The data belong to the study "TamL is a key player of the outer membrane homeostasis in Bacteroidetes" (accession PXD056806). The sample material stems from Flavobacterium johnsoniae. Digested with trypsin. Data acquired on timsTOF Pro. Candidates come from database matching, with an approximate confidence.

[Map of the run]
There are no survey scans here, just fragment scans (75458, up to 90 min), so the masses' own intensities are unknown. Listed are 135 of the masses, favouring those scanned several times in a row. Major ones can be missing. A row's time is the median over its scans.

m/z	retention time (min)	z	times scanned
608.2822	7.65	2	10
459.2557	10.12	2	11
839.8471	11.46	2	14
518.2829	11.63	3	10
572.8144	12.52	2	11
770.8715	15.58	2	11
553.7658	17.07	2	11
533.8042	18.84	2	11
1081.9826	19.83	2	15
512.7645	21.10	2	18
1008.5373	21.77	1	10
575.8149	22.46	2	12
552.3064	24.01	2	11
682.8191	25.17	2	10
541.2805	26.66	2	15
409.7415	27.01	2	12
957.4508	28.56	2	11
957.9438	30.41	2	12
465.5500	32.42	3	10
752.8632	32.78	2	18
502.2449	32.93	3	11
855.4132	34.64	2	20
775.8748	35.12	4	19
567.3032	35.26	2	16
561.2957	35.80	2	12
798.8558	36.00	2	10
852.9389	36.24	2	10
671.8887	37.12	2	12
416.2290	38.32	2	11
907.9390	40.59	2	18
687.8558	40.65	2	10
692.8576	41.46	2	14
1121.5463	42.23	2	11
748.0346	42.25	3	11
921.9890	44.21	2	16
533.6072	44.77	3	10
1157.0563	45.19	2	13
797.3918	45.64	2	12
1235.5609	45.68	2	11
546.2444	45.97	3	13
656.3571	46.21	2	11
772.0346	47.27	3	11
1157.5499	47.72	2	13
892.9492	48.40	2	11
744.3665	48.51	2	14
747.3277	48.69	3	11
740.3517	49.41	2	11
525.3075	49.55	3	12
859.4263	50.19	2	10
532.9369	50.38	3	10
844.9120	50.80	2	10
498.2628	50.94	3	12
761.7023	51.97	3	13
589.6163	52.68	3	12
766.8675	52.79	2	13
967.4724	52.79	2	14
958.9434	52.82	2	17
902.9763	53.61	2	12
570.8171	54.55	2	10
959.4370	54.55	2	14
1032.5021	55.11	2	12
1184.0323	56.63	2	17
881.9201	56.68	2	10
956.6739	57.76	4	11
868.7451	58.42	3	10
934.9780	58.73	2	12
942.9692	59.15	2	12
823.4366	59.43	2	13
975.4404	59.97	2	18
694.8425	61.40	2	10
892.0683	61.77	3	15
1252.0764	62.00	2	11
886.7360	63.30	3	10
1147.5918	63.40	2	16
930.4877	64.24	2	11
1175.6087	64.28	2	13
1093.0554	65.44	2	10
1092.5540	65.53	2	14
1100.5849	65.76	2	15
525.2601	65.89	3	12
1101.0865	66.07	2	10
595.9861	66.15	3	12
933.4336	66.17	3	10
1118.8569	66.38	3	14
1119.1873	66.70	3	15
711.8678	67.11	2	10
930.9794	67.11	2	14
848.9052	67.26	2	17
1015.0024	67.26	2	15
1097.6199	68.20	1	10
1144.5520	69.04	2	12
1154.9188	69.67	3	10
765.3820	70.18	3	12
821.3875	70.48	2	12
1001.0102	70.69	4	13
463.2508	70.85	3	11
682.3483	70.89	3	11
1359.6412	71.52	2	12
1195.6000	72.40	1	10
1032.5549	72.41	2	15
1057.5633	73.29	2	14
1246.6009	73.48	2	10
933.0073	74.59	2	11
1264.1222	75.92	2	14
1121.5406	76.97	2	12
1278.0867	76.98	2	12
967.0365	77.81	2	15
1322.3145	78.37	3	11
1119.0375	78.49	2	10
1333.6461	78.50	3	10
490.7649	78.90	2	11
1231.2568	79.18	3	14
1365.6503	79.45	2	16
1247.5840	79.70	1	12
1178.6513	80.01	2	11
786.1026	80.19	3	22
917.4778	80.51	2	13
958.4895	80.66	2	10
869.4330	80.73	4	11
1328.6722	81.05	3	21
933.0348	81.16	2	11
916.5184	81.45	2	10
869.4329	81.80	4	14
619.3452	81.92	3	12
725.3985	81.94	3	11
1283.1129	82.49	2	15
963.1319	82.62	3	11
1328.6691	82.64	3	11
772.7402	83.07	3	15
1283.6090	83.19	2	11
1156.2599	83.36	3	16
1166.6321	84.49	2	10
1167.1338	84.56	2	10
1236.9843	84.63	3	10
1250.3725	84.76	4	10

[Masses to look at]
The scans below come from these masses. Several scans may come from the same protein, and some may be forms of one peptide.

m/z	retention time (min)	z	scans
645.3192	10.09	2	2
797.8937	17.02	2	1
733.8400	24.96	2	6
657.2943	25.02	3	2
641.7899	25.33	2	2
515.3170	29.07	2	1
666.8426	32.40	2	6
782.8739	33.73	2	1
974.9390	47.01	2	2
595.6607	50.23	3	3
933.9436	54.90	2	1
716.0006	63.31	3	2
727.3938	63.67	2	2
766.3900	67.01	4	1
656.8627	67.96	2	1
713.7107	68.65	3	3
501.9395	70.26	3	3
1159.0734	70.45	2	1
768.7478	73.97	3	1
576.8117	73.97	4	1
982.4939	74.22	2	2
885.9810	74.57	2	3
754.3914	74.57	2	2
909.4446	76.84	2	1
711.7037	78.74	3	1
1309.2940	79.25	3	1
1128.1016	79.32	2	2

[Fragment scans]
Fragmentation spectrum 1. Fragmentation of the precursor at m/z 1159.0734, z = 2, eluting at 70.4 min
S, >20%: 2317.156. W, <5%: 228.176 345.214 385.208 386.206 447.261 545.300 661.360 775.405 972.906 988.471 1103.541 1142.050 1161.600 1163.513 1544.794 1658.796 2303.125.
Annotated peaks: 345.214 is y3 +PTK, 661.360 is b6, 775.405 is b7 +N, 2317.156 is parent
Call: LIAAEYNPDLDC(cam)HFLVTPTK (confidence 0.60)
Source protein: Methylmalonyl-CoA mutase-like protein (Fjoh_0013, A5FP20), if the peptide is right

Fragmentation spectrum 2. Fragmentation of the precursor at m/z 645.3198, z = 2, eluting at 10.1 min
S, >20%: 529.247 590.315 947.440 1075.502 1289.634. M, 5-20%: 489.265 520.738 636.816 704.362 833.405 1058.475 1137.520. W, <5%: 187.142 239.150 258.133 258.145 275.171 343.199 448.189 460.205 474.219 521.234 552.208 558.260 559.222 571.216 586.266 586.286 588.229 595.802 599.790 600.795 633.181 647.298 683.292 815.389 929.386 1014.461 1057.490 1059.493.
Annotated peaks: 275.171 is y2 +QK, 489.265 is y4 +DV, 590.315 is y5 +T, 704.362 is y6 +N, 833.405 is y7 +E, 947.440 is y8 +N, 474.219 is y8++, 1075.502 is y9 +Q, 343.199 is b3 +TIQ, 586.286 is b5 +NE, 258.145 is y2-NH3, 815.389 is y7-H2O, 1057.490 is y9-H2O, 1058.475 is y9-NH3, 529.247 is y9-H2O++, 683.292 is b6-NH3, 187.142 is a2, 636.816 is parent-NH3++, 1289.634 is parent
Call: TIQNENTDVQK (confidence 0.99)
Source protein: Methylmalonyl-CoA mutase-like protein (Fjoh_0013, A5FP20)

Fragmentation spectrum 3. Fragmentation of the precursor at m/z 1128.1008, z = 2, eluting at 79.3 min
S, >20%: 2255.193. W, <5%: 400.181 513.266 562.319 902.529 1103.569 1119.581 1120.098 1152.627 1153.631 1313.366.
Annotated peaks: 562.319 is y5, 902.529 is y9, 1152.627 is y11 +SY, 400.181 is b5, 513.266 is b6 +L, 1103.569 is b12, 1119.581 is parent-NH3++, 2255.193 is parent, 1153.631 is y11 M+1
Call: GPSGTLFGSSLVSYGGLINTVTK (confidence 0.60)
Source protein: TonB-dependent siderophore receptor (Fjoh_2282, A5FHK9), if the peptide is right

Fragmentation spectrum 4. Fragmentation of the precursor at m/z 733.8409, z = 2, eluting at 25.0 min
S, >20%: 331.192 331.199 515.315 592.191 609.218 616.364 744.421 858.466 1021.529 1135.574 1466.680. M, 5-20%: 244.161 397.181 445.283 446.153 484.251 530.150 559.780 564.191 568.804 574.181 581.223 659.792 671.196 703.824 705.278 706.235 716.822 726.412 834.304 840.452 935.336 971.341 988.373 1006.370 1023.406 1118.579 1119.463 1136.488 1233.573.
Annotated peaks: 244.161 is y2 +PK, 331.199 is y3 +S, 515.315 is y5 +AL, 616.364 is y6 +T, 744.421 is y7 +Q, 858.466 is y8 +N, 1021.529 is y9 +Y, 1135.574 is y10 +N, 446.153 is b4, 609.218 is b5 +Y, 1023.406 is b9, 1136.488 is b10 +L, 726.412 is y7-H2O, 840.452 is y8-H2O, 559.780 is y10-NH3++, 1233.573 is y11-NH3, 592.191 is b5-NH3, 706.235 is b6-NH3, 834.304 is b7-NH3, 935.336 is b8-NH3, 1006.370 is b9-NH3, 1119.463 is b10-NH3, 581.223 is a5, 1466.680 is parent
Call: DTDNYNQTALSPK (confidence 0.99)
Source protein: TonB-dependent siderophore receptor (Fjoh_2282, A5FHK9)

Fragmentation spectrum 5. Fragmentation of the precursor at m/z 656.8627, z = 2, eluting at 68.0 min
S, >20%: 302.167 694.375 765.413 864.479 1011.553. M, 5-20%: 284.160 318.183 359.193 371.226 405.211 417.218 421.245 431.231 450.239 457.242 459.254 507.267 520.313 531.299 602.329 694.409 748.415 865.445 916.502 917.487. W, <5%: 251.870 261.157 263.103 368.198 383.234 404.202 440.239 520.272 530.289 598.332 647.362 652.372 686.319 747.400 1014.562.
Annotated peaks: 694.375 is y6, 765.413 is y7 +A, 864.479 is y8 +V, 1011.553 is y9 +F, 302.167 is b3 +TSI, 916.502 is b9, 747.400 is y7-H2O, 284.160 is b3-H2O, 431.231 is b4-H2O, 530.289 is b5-H2O, 261.157 is internal-IF, 318.183 is internal-FVA
Call: TSIFVAPSLSYK (confidence 0.90)
Source protein: TonB-dependent siderophore receptor (Fjoh_2282, A5FHK9)

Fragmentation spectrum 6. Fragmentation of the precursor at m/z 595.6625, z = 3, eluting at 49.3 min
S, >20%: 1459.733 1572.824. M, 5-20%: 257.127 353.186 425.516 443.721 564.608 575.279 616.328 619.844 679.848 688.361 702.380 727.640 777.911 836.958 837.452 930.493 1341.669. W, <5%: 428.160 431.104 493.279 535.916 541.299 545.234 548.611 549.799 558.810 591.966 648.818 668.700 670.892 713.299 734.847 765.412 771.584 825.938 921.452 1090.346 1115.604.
Annotated peaks: 575.279 is y5, 688.361 is y6 +L, 930.493 is y8 +EI, 1115.604 is y10 +GK, 679.848 is y12++ +QN(deam), 1459.733 is y13 +T, 1572.824 is y14 +I, 549.799 is y10-NH3++, 1341.669 is y12-NH3, 777.911 is y14-H2O++
Call: LVITQN(deam)GKEILNQDAK (confidence 0.85)
Source protein: Uncharacterized protein (Fjoh_0998, A5FL81)

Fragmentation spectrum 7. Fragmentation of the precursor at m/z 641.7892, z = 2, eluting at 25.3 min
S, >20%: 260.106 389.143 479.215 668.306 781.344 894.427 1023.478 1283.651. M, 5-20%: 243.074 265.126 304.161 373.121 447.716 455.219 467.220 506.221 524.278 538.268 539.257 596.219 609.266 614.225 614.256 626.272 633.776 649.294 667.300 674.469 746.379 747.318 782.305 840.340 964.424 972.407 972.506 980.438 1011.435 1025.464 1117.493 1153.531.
Annotated peaks: 304.161 is y2 +ER, 467.220 is y3 +Y, 538.268 is y4 +A, 667.300 is y5 +E, 781.344 is y6 +N, 894.427 is y7 +I, 447.716 is y7++, 1023.478 is y8 +E, 260.106 is b2 +MQ, 389.143 is b3 +E, 649.294 is y5-H2O, 243.074 is b2-NH3
Call: MQEINEAYER (confidence 0.99)
Source protein: Uncharacterized zinc-type alcohol dehydrogenase-like protein (SAMN05444388_104292, A0A1M6UQY6)

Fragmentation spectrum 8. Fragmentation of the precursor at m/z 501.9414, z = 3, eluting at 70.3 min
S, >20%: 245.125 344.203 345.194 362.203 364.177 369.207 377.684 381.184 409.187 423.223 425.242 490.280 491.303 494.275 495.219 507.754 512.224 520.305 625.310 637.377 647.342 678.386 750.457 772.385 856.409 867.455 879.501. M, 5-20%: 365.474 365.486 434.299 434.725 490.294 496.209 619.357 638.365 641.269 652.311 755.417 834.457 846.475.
Annotated peaks: 490.294 is y4, 637.377 is y5 +F, 750.457 is y6 +L, 879.501 is y7 +E, 512.224 is b4, 625.310 is b5 +L, 377.684 is b6++ +E, 867.455 is b7 +L, 507.754 is b8++ +F, 369.207 is a3, 494.275 is internal-KHDL, 495.219 is internal-HDLE
Call: MKHDLELFPFVK (confidence 0.90)
Source protein: Methylmalonyl-CoA mutase-like protein (Fjoh_0013, A5FP20)

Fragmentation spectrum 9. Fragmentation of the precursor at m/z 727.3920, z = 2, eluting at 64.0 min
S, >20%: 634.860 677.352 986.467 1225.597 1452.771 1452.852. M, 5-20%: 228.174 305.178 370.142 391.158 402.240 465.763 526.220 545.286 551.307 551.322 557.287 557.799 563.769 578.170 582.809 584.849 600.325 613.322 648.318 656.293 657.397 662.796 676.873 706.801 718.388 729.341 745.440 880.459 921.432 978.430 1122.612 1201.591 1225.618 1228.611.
Annotated peaks: 305.178 is y3 +SAK, 402.240 is y4 +P, 657.397 is y7 +AAL, 676.873 is y14++, 582.809 is y12-H2O++, 921.432 is b10-H2O, 718.388 is parent-H2O++
Call: TLGGFAYSAALPSAK (confidence 0.90)
Source protein: Membrane protein insertase YidC (yidC, A5FHA5)

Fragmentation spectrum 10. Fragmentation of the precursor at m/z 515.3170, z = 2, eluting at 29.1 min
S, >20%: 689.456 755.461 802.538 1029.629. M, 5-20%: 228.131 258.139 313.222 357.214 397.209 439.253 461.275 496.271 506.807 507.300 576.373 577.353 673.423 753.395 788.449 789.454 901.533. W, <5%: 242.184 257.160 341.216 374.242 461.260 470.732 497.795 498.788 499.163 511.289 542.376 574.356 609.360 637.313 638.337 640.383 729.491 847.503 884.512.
Annotated peaks: 374.242 is y3 +VQK, 461.275 is y4 +S, 574.356 is y5 +I, 673.423 is y6 +V, 788.449 is y7 +D, 901.533 is y8 +L, 242.184 is b2 +KL, 357.214 is b3 +D, 755.461 is b7, 257.160 is y2-H2O, 884.512 is y8-NH3, 439.253 is b4-NH3, 506.807 is parent-NH3++, 1029.629 is parent
Call: KLDVISVQK (confidence 0.99)
Source protein: Methylmalonyl-CoA mutase-like protein (Fjoh_0013, A5FP20)

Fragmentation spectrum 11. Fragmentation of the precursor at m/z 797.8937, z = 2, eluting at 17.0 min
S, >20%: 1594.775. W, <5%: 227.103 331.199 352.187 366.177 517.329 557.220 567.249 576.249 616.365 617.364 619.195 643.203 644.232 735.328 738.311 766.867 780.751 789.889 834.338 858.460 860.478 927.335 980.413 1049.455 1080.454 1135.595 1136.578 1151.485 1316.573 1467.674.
Relative to scan 4, this peptide measures about 128.11 Da heavier. Recurring here: scan 4's y3, y6, y8 and y10.
Annotated peaks: 331.199 is y3 +SPK, 616.365 is y6 +TAL, 858.460 is y8 +NQ, 1135.595 is y10 +NY, 1080.454 is b9, 1151.485 is b10 +A, 576.249 is b10++, 227.103 is b2-NH3, 557.220 is b5-NH3, 834.338 is b7-NH3, 567.249 is b10-H2O++
Call: KDTDNYNQTALSPK (confidence 0.90)
Source protein: TonB-dependent siderophore receptor (Fjoh_2282, A5FHK9)

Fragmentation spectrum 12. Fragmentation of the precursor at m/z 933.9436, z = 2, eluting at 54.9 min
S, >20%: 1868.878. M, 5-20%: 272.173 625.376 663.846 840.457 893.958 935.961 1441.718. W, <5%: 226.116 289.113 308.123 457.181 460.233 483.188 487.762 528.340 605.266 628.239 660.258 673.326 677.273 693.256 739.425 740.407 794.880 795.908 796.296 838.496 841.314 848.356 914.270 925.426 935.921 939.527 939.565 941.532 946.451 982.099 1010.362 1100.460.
Annotated peaks: 272.173 is y2 +PR, 625.376 is y5 +PQK, 739.425 is y6 +N, 838.496 is y7 +V, 939.527 is y8 +T, 663.846 is y12++, 1441.718 is y13 +N(deam), 841.314 is b7, 925.426 is parent-NH3++, 483.188 is internal-YFN(deam)G
Call: DYFN(deam)GGWSTVNPQKPR (confidence 0.98)
Source protein: TonB-dependent siderophore receptor (Fjoh_2282, A5FHK9)

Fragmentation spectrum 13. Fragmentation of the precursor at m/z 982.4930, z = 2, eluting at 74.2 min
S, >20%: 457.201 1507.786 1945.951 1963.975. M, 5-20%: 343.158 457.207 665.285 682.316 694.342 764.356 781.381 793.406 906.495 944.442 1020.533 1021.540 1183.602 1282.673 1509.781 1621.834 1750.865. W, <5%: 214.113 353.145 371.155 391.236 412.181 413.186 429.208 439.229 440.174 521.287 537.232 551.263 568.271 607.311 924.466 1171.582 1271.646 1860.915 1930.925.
Annotated peaks: 391.236 is y3 +LMK, 607.311 is y5 +SE, 694.342 is y6 +S, 793.406 is y7 +V, 906.495 is y8 +I, 1020.533 is y9 +N, 1183.602 is y10 +Y, 1282.673 is y11 +V, 1507.786 is y13 +PQ, 1621.834 is y14 +N, 1750.865 is y15 +E, 343.158 is b3 +NVE, 457.207 is b4 +N, 682.316 is b6 +PQ, 781.381 is b7 +V, 944.442 is b8 +Y, 1171.582 is b10 +NI, 440.174 is b4-NH3, 537.232 is b5-NH3, 665.285 is b6-NH3, 764.356 is b7-NH3, 429.208 is a4, 1963.975 is parent, 439.229 is internal-NPQV, 1021.540 is y9 M+1
Call: NVENPQVYNIVSSELMK (confidence 0.99)
Source protein: TonB-dependent siderophore receptor (Fjoh_2282, A5FHK9)

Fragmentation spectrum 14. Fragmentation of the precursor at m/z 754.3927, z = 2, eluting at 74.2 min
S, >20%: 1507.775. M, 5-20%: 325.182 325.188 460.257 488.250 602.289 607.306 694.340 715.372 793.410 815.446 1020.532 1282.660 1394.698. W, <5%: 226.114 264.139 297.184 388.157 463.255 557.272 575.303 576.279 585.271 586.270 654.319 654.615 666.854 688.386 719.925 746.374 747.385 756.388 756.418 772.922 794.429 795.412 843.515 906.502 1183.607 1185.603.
Relative to scan 13, this peptide measures about 456.20 Da lighter. Shared peaks include scan 13's y5, y6, y7, y8, y9, y10 and y11. Shifted by that mass: that scan's b6 to 226.114 (b2 here), b7 to 325.188 (b3 here), b8 to 488.250 (b4 here), b10 to 715.372 (b6 here).
Annotated peaks: 607.306 is y5, 694.340 is y6 +S, 793.410 is y7 +V, 906.502 is y8 +I, 1020.532 is y9 +N, 1183.607 is y10 +Y, 1282.660 is y11 +V, 226.114 is b2 +PQ, 325.188 is b3 +V, 488.250 is b4 +Y, 602.289 is b5 +N, 715.372 is b6 +I, 585.271 is b5-NH3, 460.257 is a4, 1507.775 is parent
Call: PQVYNIVSSELMK (confidence 0.99)
Source protein: TonB-dependent siderophore receptor (Fjoh_2282, A5FHK9)

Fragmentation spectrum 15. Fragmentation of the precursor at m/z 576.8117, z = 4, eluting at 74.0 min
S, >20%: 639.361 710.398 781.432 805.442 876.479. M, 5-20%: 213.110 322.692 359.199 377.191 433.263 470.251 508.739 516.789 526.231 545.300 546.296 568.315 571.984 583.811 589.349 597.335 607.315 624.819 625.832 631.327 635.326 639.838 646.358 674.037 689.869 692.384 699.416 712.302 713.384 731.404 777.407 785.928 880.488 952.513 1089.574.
Annotated peaks: 568.315 is y5, 639.361 is y6 +A, 710.398 is y7 +A, 781.432 is y8 +A, 880.488 is y9 +V, 359.199 is b4
Call: STVANPHPIFVNFVAAAVNAHK (confidence 0.90)
Source protein: CTP synthase (pyrG, A5FHA4)

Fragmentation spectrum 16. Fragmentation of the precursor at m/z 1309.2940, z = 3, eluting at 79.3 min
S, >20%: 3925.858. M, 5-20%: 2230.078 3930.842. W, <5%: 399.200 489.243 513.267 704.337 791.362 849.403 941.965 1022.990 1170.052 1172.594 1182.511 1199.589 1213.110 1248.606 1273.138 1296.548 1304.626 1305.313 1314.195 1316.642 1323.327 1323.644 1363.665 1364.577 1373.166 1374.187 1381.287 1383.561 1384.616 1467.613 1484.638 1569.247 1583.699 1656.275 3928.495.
Annotated peaks: 489.243 is y5, 704.337 is y7 +SQ, 791.362 is y8 +S, 1182.511 is y11 +PMY, 1296.548 is y12 +N, 1484.638 is y14 +TS, 1583.699 is y15 +V, 1022.990 is b19++, 2230.078 is b21 +AN, 1467.613 is y14-NH3, 1172.594 is b12-H2O, 1213.110 is b23-NH3++, 1363.665 is b26-H2O++, 3925.858 is parent
Call: ADLFSDKVTAAASYYDINVANLVTSNPMYSSQGGEAR (confidence 0.90)
Source protein: TonB-dependent siderophore receptor (Fjoh_2282, A5FHK9)

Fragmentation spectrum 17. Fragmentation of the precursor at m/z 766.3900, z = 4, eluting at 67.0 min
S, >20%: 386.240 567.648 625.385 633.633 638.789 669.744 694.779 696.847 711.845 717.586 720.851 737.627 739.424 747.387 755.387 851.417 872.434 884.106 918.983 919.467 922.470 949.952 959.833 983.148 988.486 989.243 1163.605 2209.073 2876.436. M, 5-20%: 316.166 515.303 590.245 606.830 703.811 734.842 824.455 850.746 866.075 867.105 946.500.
Annotated peaks: 625.385 is y5, 739.424 is y6 +N, 606.830 is y10++, 2209.073 is y19, 850.746 is y22+++ +NNI, 2876.436 is y25 +LNV, 988.486 is y26+++ +S
Call: VSLNVNNITNKDYFNGGWSTVNPQKPR (confidence 0.90)
Source protein: TonB-dependent siderophore receptor (Fjoh_2282, A5FHK9)

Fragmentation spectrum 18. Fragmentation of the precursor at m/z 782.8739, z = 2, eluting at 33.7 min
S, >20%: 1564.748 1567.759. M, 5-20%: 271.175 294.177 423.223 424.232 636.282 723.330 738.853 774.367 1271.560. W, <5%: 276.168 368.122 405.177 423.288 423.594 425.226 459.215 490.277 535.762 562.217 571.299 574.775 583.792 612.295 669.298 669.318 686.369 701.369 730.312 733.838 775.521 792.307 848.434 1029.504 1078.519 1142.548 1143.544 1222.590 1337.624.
Annotated peaks: 294.177 is y2 +FK, 423.223 is y3 +E, 1222.590 is y11, 1337.624 is y12 +D, 669.318 is y12++, 1271.560 is b12, 636.282 is b12++, 276.168 is y2-H2O, 574.775 is y10-NH3++, 774.367 is parent-NH3++
Call: VQDGTGGNHYIEFK (confidence 0.50)
Source protein: Uncharacterized protein (Fjoh_0998, A5FL81), if the peptide is right

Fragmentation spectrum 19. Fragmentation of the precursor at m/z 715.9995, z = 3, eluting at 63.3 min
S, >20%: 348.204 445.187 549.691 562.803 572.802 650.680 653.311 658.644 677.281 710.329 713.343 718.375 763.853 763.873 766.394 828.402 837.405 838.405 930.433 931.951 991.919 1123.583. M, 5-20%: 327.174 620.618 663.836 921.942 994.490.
Annotated peaks: 766.394 is y6, 994.490 is y8 +NN, 713.343 is y12++, 763.873 is y13++ +T, 837.405 is y14++ +F, 930.433 is y15++ +W, 658.644 is y16+++ +N, 828.402 is y14-H2O++, 921.942 is y15-NH3++, 991.919 is b17-NH3++, 710.329 is parent-NH3+++
Call: DGNWFTTSDKNNFETLEK (confidence 0.90)
Source protein: Methylmalonyl-CoA mutase-like protein (Fjoh_0013, A5FP20)

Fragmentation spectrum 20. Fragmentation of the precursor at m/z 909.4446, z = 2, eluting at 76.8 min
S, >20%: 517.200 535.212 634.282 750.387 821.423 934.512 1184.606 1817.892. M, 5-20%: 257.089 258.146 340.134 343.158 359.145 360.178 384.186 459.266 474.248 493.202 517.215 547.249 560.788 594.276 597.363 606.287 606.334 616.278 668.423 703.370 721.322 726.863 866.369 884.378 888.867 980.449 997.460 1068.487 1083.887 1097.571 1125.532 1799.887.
Annotated peaks: 459.266 is y4, 606.334 is y5 +F, 750.387 is y7 +GS, 821.423 is y8 +A, 934.512 is y9 +I, 1097.571 is y10 +Y, 1184.606 is y11 +S, 535.212 is b6, 634.282 is b7 +V, 884.378 is b9 +SY, 997.460 is b10 +I, 1068.487 is b11 +A, 726.863 is y14-NH3++, 517.200 is b6-H2O, 616.278 is b7-H2O, 866.369 is b9-H2O, 606.287 is a7, 343.158 is internal-GGEV
Call: SGFGGEVSYIAGSFGLNR (confidence 0.80); alternatively SGFGGEVSYLAGSFGLNR (confidence 0.15)
Leucine and isoleucine cannot be told apart here.
Source protein: TonB-dependent siderophore receptor (Fjoh_2282, A5FHK9)

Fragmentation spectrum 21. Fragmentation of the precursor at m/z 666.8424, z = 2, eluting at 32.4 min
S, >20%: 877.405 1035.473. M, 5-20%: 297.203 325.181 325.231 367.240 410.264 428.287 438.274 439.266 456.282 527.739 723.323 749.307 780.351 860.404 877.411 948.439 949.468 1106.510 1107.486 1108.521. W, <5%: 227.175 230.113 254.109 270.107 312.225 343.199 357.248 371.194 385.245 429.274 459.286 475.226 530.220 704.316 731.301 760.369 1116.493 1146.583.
Annotated peaks: 723.323 is y6, 780.351 is y7 +G, 877.405 is y8 +P, 948.439 is y9 +A, 1035.473 is y10 +S, 1106.510 is y11 +A, 227.175 is b2 +LL, 385.245 is b4 +AS, 456.282 is b5 +A, 438.274 is b5-H2O, 357.248 is a4, 428.287 is a5, 230.113 is internal-ASA, 270.107 is internal-GPD, 343.199 is internal-LASA, 530.220 is internal-PGPDY
Call: LLASAPGPDYNSK (confidence 0.99)
Source protein: TonB-dependent siderophore receptor (Fjoh_2282, A5FHK9)

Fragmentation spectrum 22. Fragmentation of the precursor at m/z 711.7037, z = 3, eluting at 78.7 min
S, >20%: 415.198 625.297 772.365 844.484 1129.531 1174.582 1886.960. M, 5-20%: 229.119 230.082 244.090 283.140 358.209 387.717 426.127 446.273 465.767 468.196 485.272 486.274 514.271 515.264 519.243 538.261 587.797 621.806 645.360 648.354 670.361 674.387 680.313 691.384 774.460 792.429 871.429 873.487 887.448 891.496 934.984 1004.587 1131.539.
Annotated peaks: 625.297 is y5, 772.365 is y6 +F, 871.429 is y7 +V, 1129.531 is y10 +NGS, 621.806 is y11++ +I, 887.448 is y16++, 1886.960 is y17 +L, 691.384 is b6, 792.429 is b7 +T, 891.496 is b8 +V, 1004.587 is b9 +I, 934.984 is y17-H2O++, 873.487 is b8-H2O, 645.360 is internal-PAYTVI
Call: FVLPAYTVINGSVFYNSNK (confidence 0.99)
Source protein: TonB-dependent siderophore receptor (Fjoh_2282, A5FHK9)

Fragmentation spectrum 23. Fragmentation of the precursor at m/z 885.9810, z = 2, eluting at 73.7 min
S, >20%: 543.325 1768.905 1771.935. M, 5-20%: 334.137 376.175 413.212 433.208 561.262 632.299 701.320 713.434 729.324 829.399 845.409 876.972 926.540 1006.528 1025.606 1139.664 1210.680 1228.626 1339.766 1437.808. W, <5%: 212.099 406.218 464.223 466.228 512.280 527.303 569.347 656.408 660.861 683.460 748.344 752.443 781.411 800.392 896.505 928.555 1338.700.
Annotated peaks: 543.325 is y5, 656.408 is y6 +L, 713.434 is y7 +G, 926.540 is y9 +VN, 1025.606 is y10 +V, 1139.664 is y11 +N, 1210.680 is y12 +A, 1437.808 is y14 +VQ, 334.137 is b3 +GFE, 433.208 is b4 +V, 561.262 is b5 +Q, 632.299 is b6 +A, 845.409 is b8 +NV, 1228.626 is b12, 660.861 is y13-H2O++, 729.324 is b7-NH3, 876.972 is parent-H2O++, 413.212 is internal-VQAN
Call: GFEVQANVVNGLPGLTR (confidence 0.99)
Source protein: TonB-dependent siderophore receptor (Fjoh_2282, A5FHK9)

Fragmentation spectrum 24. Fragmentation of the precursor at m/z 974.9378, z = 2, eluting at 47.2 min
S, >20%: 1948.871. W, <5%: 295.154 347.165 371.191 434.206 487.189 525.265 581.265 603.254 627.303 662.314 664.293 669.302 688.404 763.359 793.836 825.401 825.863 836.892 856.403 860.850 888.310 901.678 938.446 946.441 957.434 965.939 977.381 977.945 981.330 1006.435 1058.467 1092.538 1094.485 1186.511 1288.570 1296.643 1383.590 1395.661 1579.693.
Annotated peaks: 581.265 is y5, 856.403 is y7 +FQ, 1186.511 is y10 +ENS, 371.191 is b4, 662.314 is b6 +YQ, 763.359 is b7 +T, 1006.435 is b9 +EN, 965.939 is parent-H2O++, 1948.871 is parent
Call: IN(deam)AAYQTENSFQDAGYR (confidence 0.80)
Source protein: TonB-dependent siderophore receptor (Fjoh_2282, A5FHK9), if the peptide is right

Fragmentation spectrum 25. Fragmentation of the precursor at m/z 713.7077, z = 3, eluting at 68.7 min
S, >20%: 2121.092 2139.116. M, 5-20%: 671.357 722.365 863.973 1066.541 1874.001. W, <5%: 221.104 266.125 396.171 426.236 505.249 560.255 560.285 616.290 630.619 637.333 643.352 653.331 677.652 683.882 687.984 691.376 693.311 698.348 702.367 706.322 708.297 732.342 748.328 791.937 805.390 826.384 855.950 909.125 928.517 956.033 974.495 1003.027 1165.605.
Annotated peaks: 722.365 is y6, 1066.541 is y9 +TDK, 1165.605 is y10 +V, 863.973 is y15++, 1874.001 is y16 +F, 266.125 is b2 +QH, 560.255 is b4 +FF, 748.328 is b6 +TS, 974.495 is b8 +IL, 396.171 is b3-NH3, 2139.116 is parent
Call: QHFFTSILVTDKPFETTK (confidence 0.90)
Source protein: Membrane protein insertase YidC (yidC, A5FHA5)

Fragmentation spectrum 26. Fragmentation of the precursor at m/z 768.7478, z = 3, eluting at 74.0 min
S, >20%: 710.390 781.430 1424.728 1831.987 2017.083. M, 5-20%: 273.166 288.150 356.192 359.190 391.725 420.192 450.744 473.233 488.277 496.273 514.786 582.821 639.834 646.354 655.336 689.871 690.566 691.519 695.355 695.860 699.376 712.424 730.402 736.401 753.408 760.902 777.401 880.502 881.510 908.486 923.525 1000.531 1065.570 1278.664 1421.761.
The same neutral mass as scan 15, at another charge and at about the same time. The peaks in common include scan 15's b4, y7, y8 and y9.
Annotated peaks: 710.390 is y7, 781.430 is y8 +A, 880.502 is y9 +V, 1831.987 is y17, 2017.083 is y19 +AN, 288.150 is b3 +STV, 359.190 is b4 +A, 473.233 is b5 +N, 1424.728 is b13, 1000.531 is y19-NH3++, 356.192 is internal-AAVN
Call: STVANPHPIFVNFVAAAVNAHK (confidence 0.90)
Source protein: CTP synthase (pyrG, A5FHA4)

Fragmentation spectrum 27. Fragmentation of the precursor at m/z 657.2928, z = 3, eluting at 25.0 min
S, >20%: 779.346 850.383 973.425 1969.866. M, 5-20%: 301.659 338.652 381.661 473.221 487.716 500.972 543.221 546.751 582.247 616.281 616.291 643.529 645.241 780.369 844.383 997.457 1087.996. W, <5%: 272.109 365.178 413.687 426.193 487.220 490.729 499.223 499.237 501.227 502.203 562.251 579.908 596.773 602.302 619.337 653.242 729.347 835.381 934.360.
Annotated peaks: 616.291 is y5, 779.346 is y6 +Y, 850.383 is y7 +A, 997.457 is y8 +F, 499.237 is y8++, 729.347 is b6, 365.178 is b6++, 844.383 is b7 +D, 973.425 is b8 +E, 487.220 is b8++, 381.661 is y6-NH3++, 413.687 is b7-H2O++, 1969.866 is parent, 502.203 is internal-YNSH
Call: ISREDQDEFAYNSHMK (confidence 0.90)
Source protein: acetyl-CoA C-acyltransferase (SAMN05444388_102311, A0A1M5IZT2)

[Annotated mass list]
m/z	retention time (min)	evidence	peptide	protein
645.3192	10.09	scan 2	TIQNENTDVQK	Methylmalonyl-CoA mutase-like protein (A5FP20)
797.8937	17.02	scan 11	KDTDNYNQTALSPK	TonB-dependent siderophore receptor (A5FHK9)
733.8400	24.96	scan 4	DTDNYNQTALSPK	TonB-dependent siderophore receptor (A5FHK9)
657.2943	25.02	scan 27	ISREDQDEFAYNSHMK	acetyl-CoA C-acyltransferase (A0A1M5IZT2)
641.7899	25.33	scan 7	MQEINEAYER	Uncharacterized zinc-type alcohol dehydrogenase-like protein (A0A1M6UQY6)
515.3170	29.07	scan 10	KLDVISVQK	Methylmalonyl-CoA mutase-like protein (A5FP20)
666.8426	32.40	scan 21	LLASAPGPDYNSK	TonB-dependent siderophore receptor (A5FHK9)
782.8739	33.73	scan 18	VQDGTGGNHYIEFK (uncertain)	Uncharacterized protein (A5FL81), if the peptide is right
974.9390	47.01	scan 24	IN(deam)AAYQTENSFQDAGYR (uncertain)	TonB-dependent siderophore receptor (A5FHK9), if the peptide is right
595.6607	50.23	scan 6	LVITQN(deam)GKEILNQDAK	Uncharacterized protein (A5FL81)
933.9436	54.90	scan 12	DYFN(deam)GGWSTVNPQKPR	TonB-dependent siderophore receptor (A5FHK9)
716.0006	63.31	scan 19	DGNWFTTSDKNNFETLEK	Methylmalonyl-CoA mutase-like protein (A5FP20)
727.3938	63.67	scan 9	TLGGFAYSAALPSAK	yidC
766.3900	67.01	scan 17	VSLNVNNITNKDYFNGGWSTVNPQKPR	TonB-dependent siderophore receptor (A5FHK9)
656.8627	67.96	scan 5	TSIFVAPSLSYK	TonB-dependent siderophore receptor (A5FHK9)
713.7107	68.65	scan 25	QHFFTSILVTDKPFETTK	yidC
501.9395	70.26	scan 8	MKHDLELFPFVK	Methylmalonyl-CoA mutase-like protein (A5FP20)
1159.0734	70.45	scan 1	LIAAEYNPDLDC(cam)HFLVTPTK (uncertain)	Methylmalonyl-CoA mutase-like protein (A5FP20), if the peptide is right
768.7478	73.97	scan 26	STVANPHPIFVNFVAAAVNAHK	pyrG
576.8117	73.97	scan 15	STVANPHPIFVNFVAAAVNAHK	pyrG
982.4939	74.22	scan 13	NVENPQVYNIVSSELMK	TonB-dependent siderophore receptor (A5FHK9)
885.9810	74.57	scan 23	GFEVQANVVNGLPGLTR	TonB-dependent siderophore receptor (A5FHK9)
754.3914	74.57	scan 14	PQVYNIVSSELMK	TonB-dependent siderophore receptor (A5FHK9)
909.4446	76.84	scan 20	SGFGGEVSYIAGSFGLNR (I or L uncertain)	TonB-dependent siderophore receptor (A5FHK9)
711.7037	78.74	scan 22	FVLPAYTVINGSVFYNSNK	TonB-dependent siderophore receptor (A5FHK9)
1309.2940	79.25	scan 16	ADLFSDKVTAAASYYDINVANLVTSNPMYSSQGGEAR	TonB-dependent siderophore receptor (A5FHK9)
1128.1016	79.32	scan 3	GPSGTLFGSSLVSYGGLINTVTK (uncertain)	TonB-dependent siderophore receptor (A5FHK9), if the peptide is right

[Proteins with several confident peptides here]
- Scans 2, 8, 10 and 19: 4 peptides of Methylmalonyl-CoA mutase-like protein (Fjoh_0013, A5FP20). These scans cover residues 98-108, 134-142, 159-176 and 414-425 of its 453 residues. Scan 1 may belong here too.
- Scans 4, 5, 11, 12, 13, 14, 16, 17, 20, 21, 22 and 23: 12 peptides of TonB-dependent siderophore receptor (Fjoh_2282, A5FHK9). These scans cover residues 142-158, 196-212, 254-271, 307-318, 504-516, 553-566, 623-659, 752-770 and 773-799 of its 809 residues. Scans 3 and 24 may belong here too.
- Scans 9 and 25: 2 peptides of Membrane protein insertase YidC (yidC, A5FHA5). These scans cover residues 80-94 and 277-294 of its 636 residues.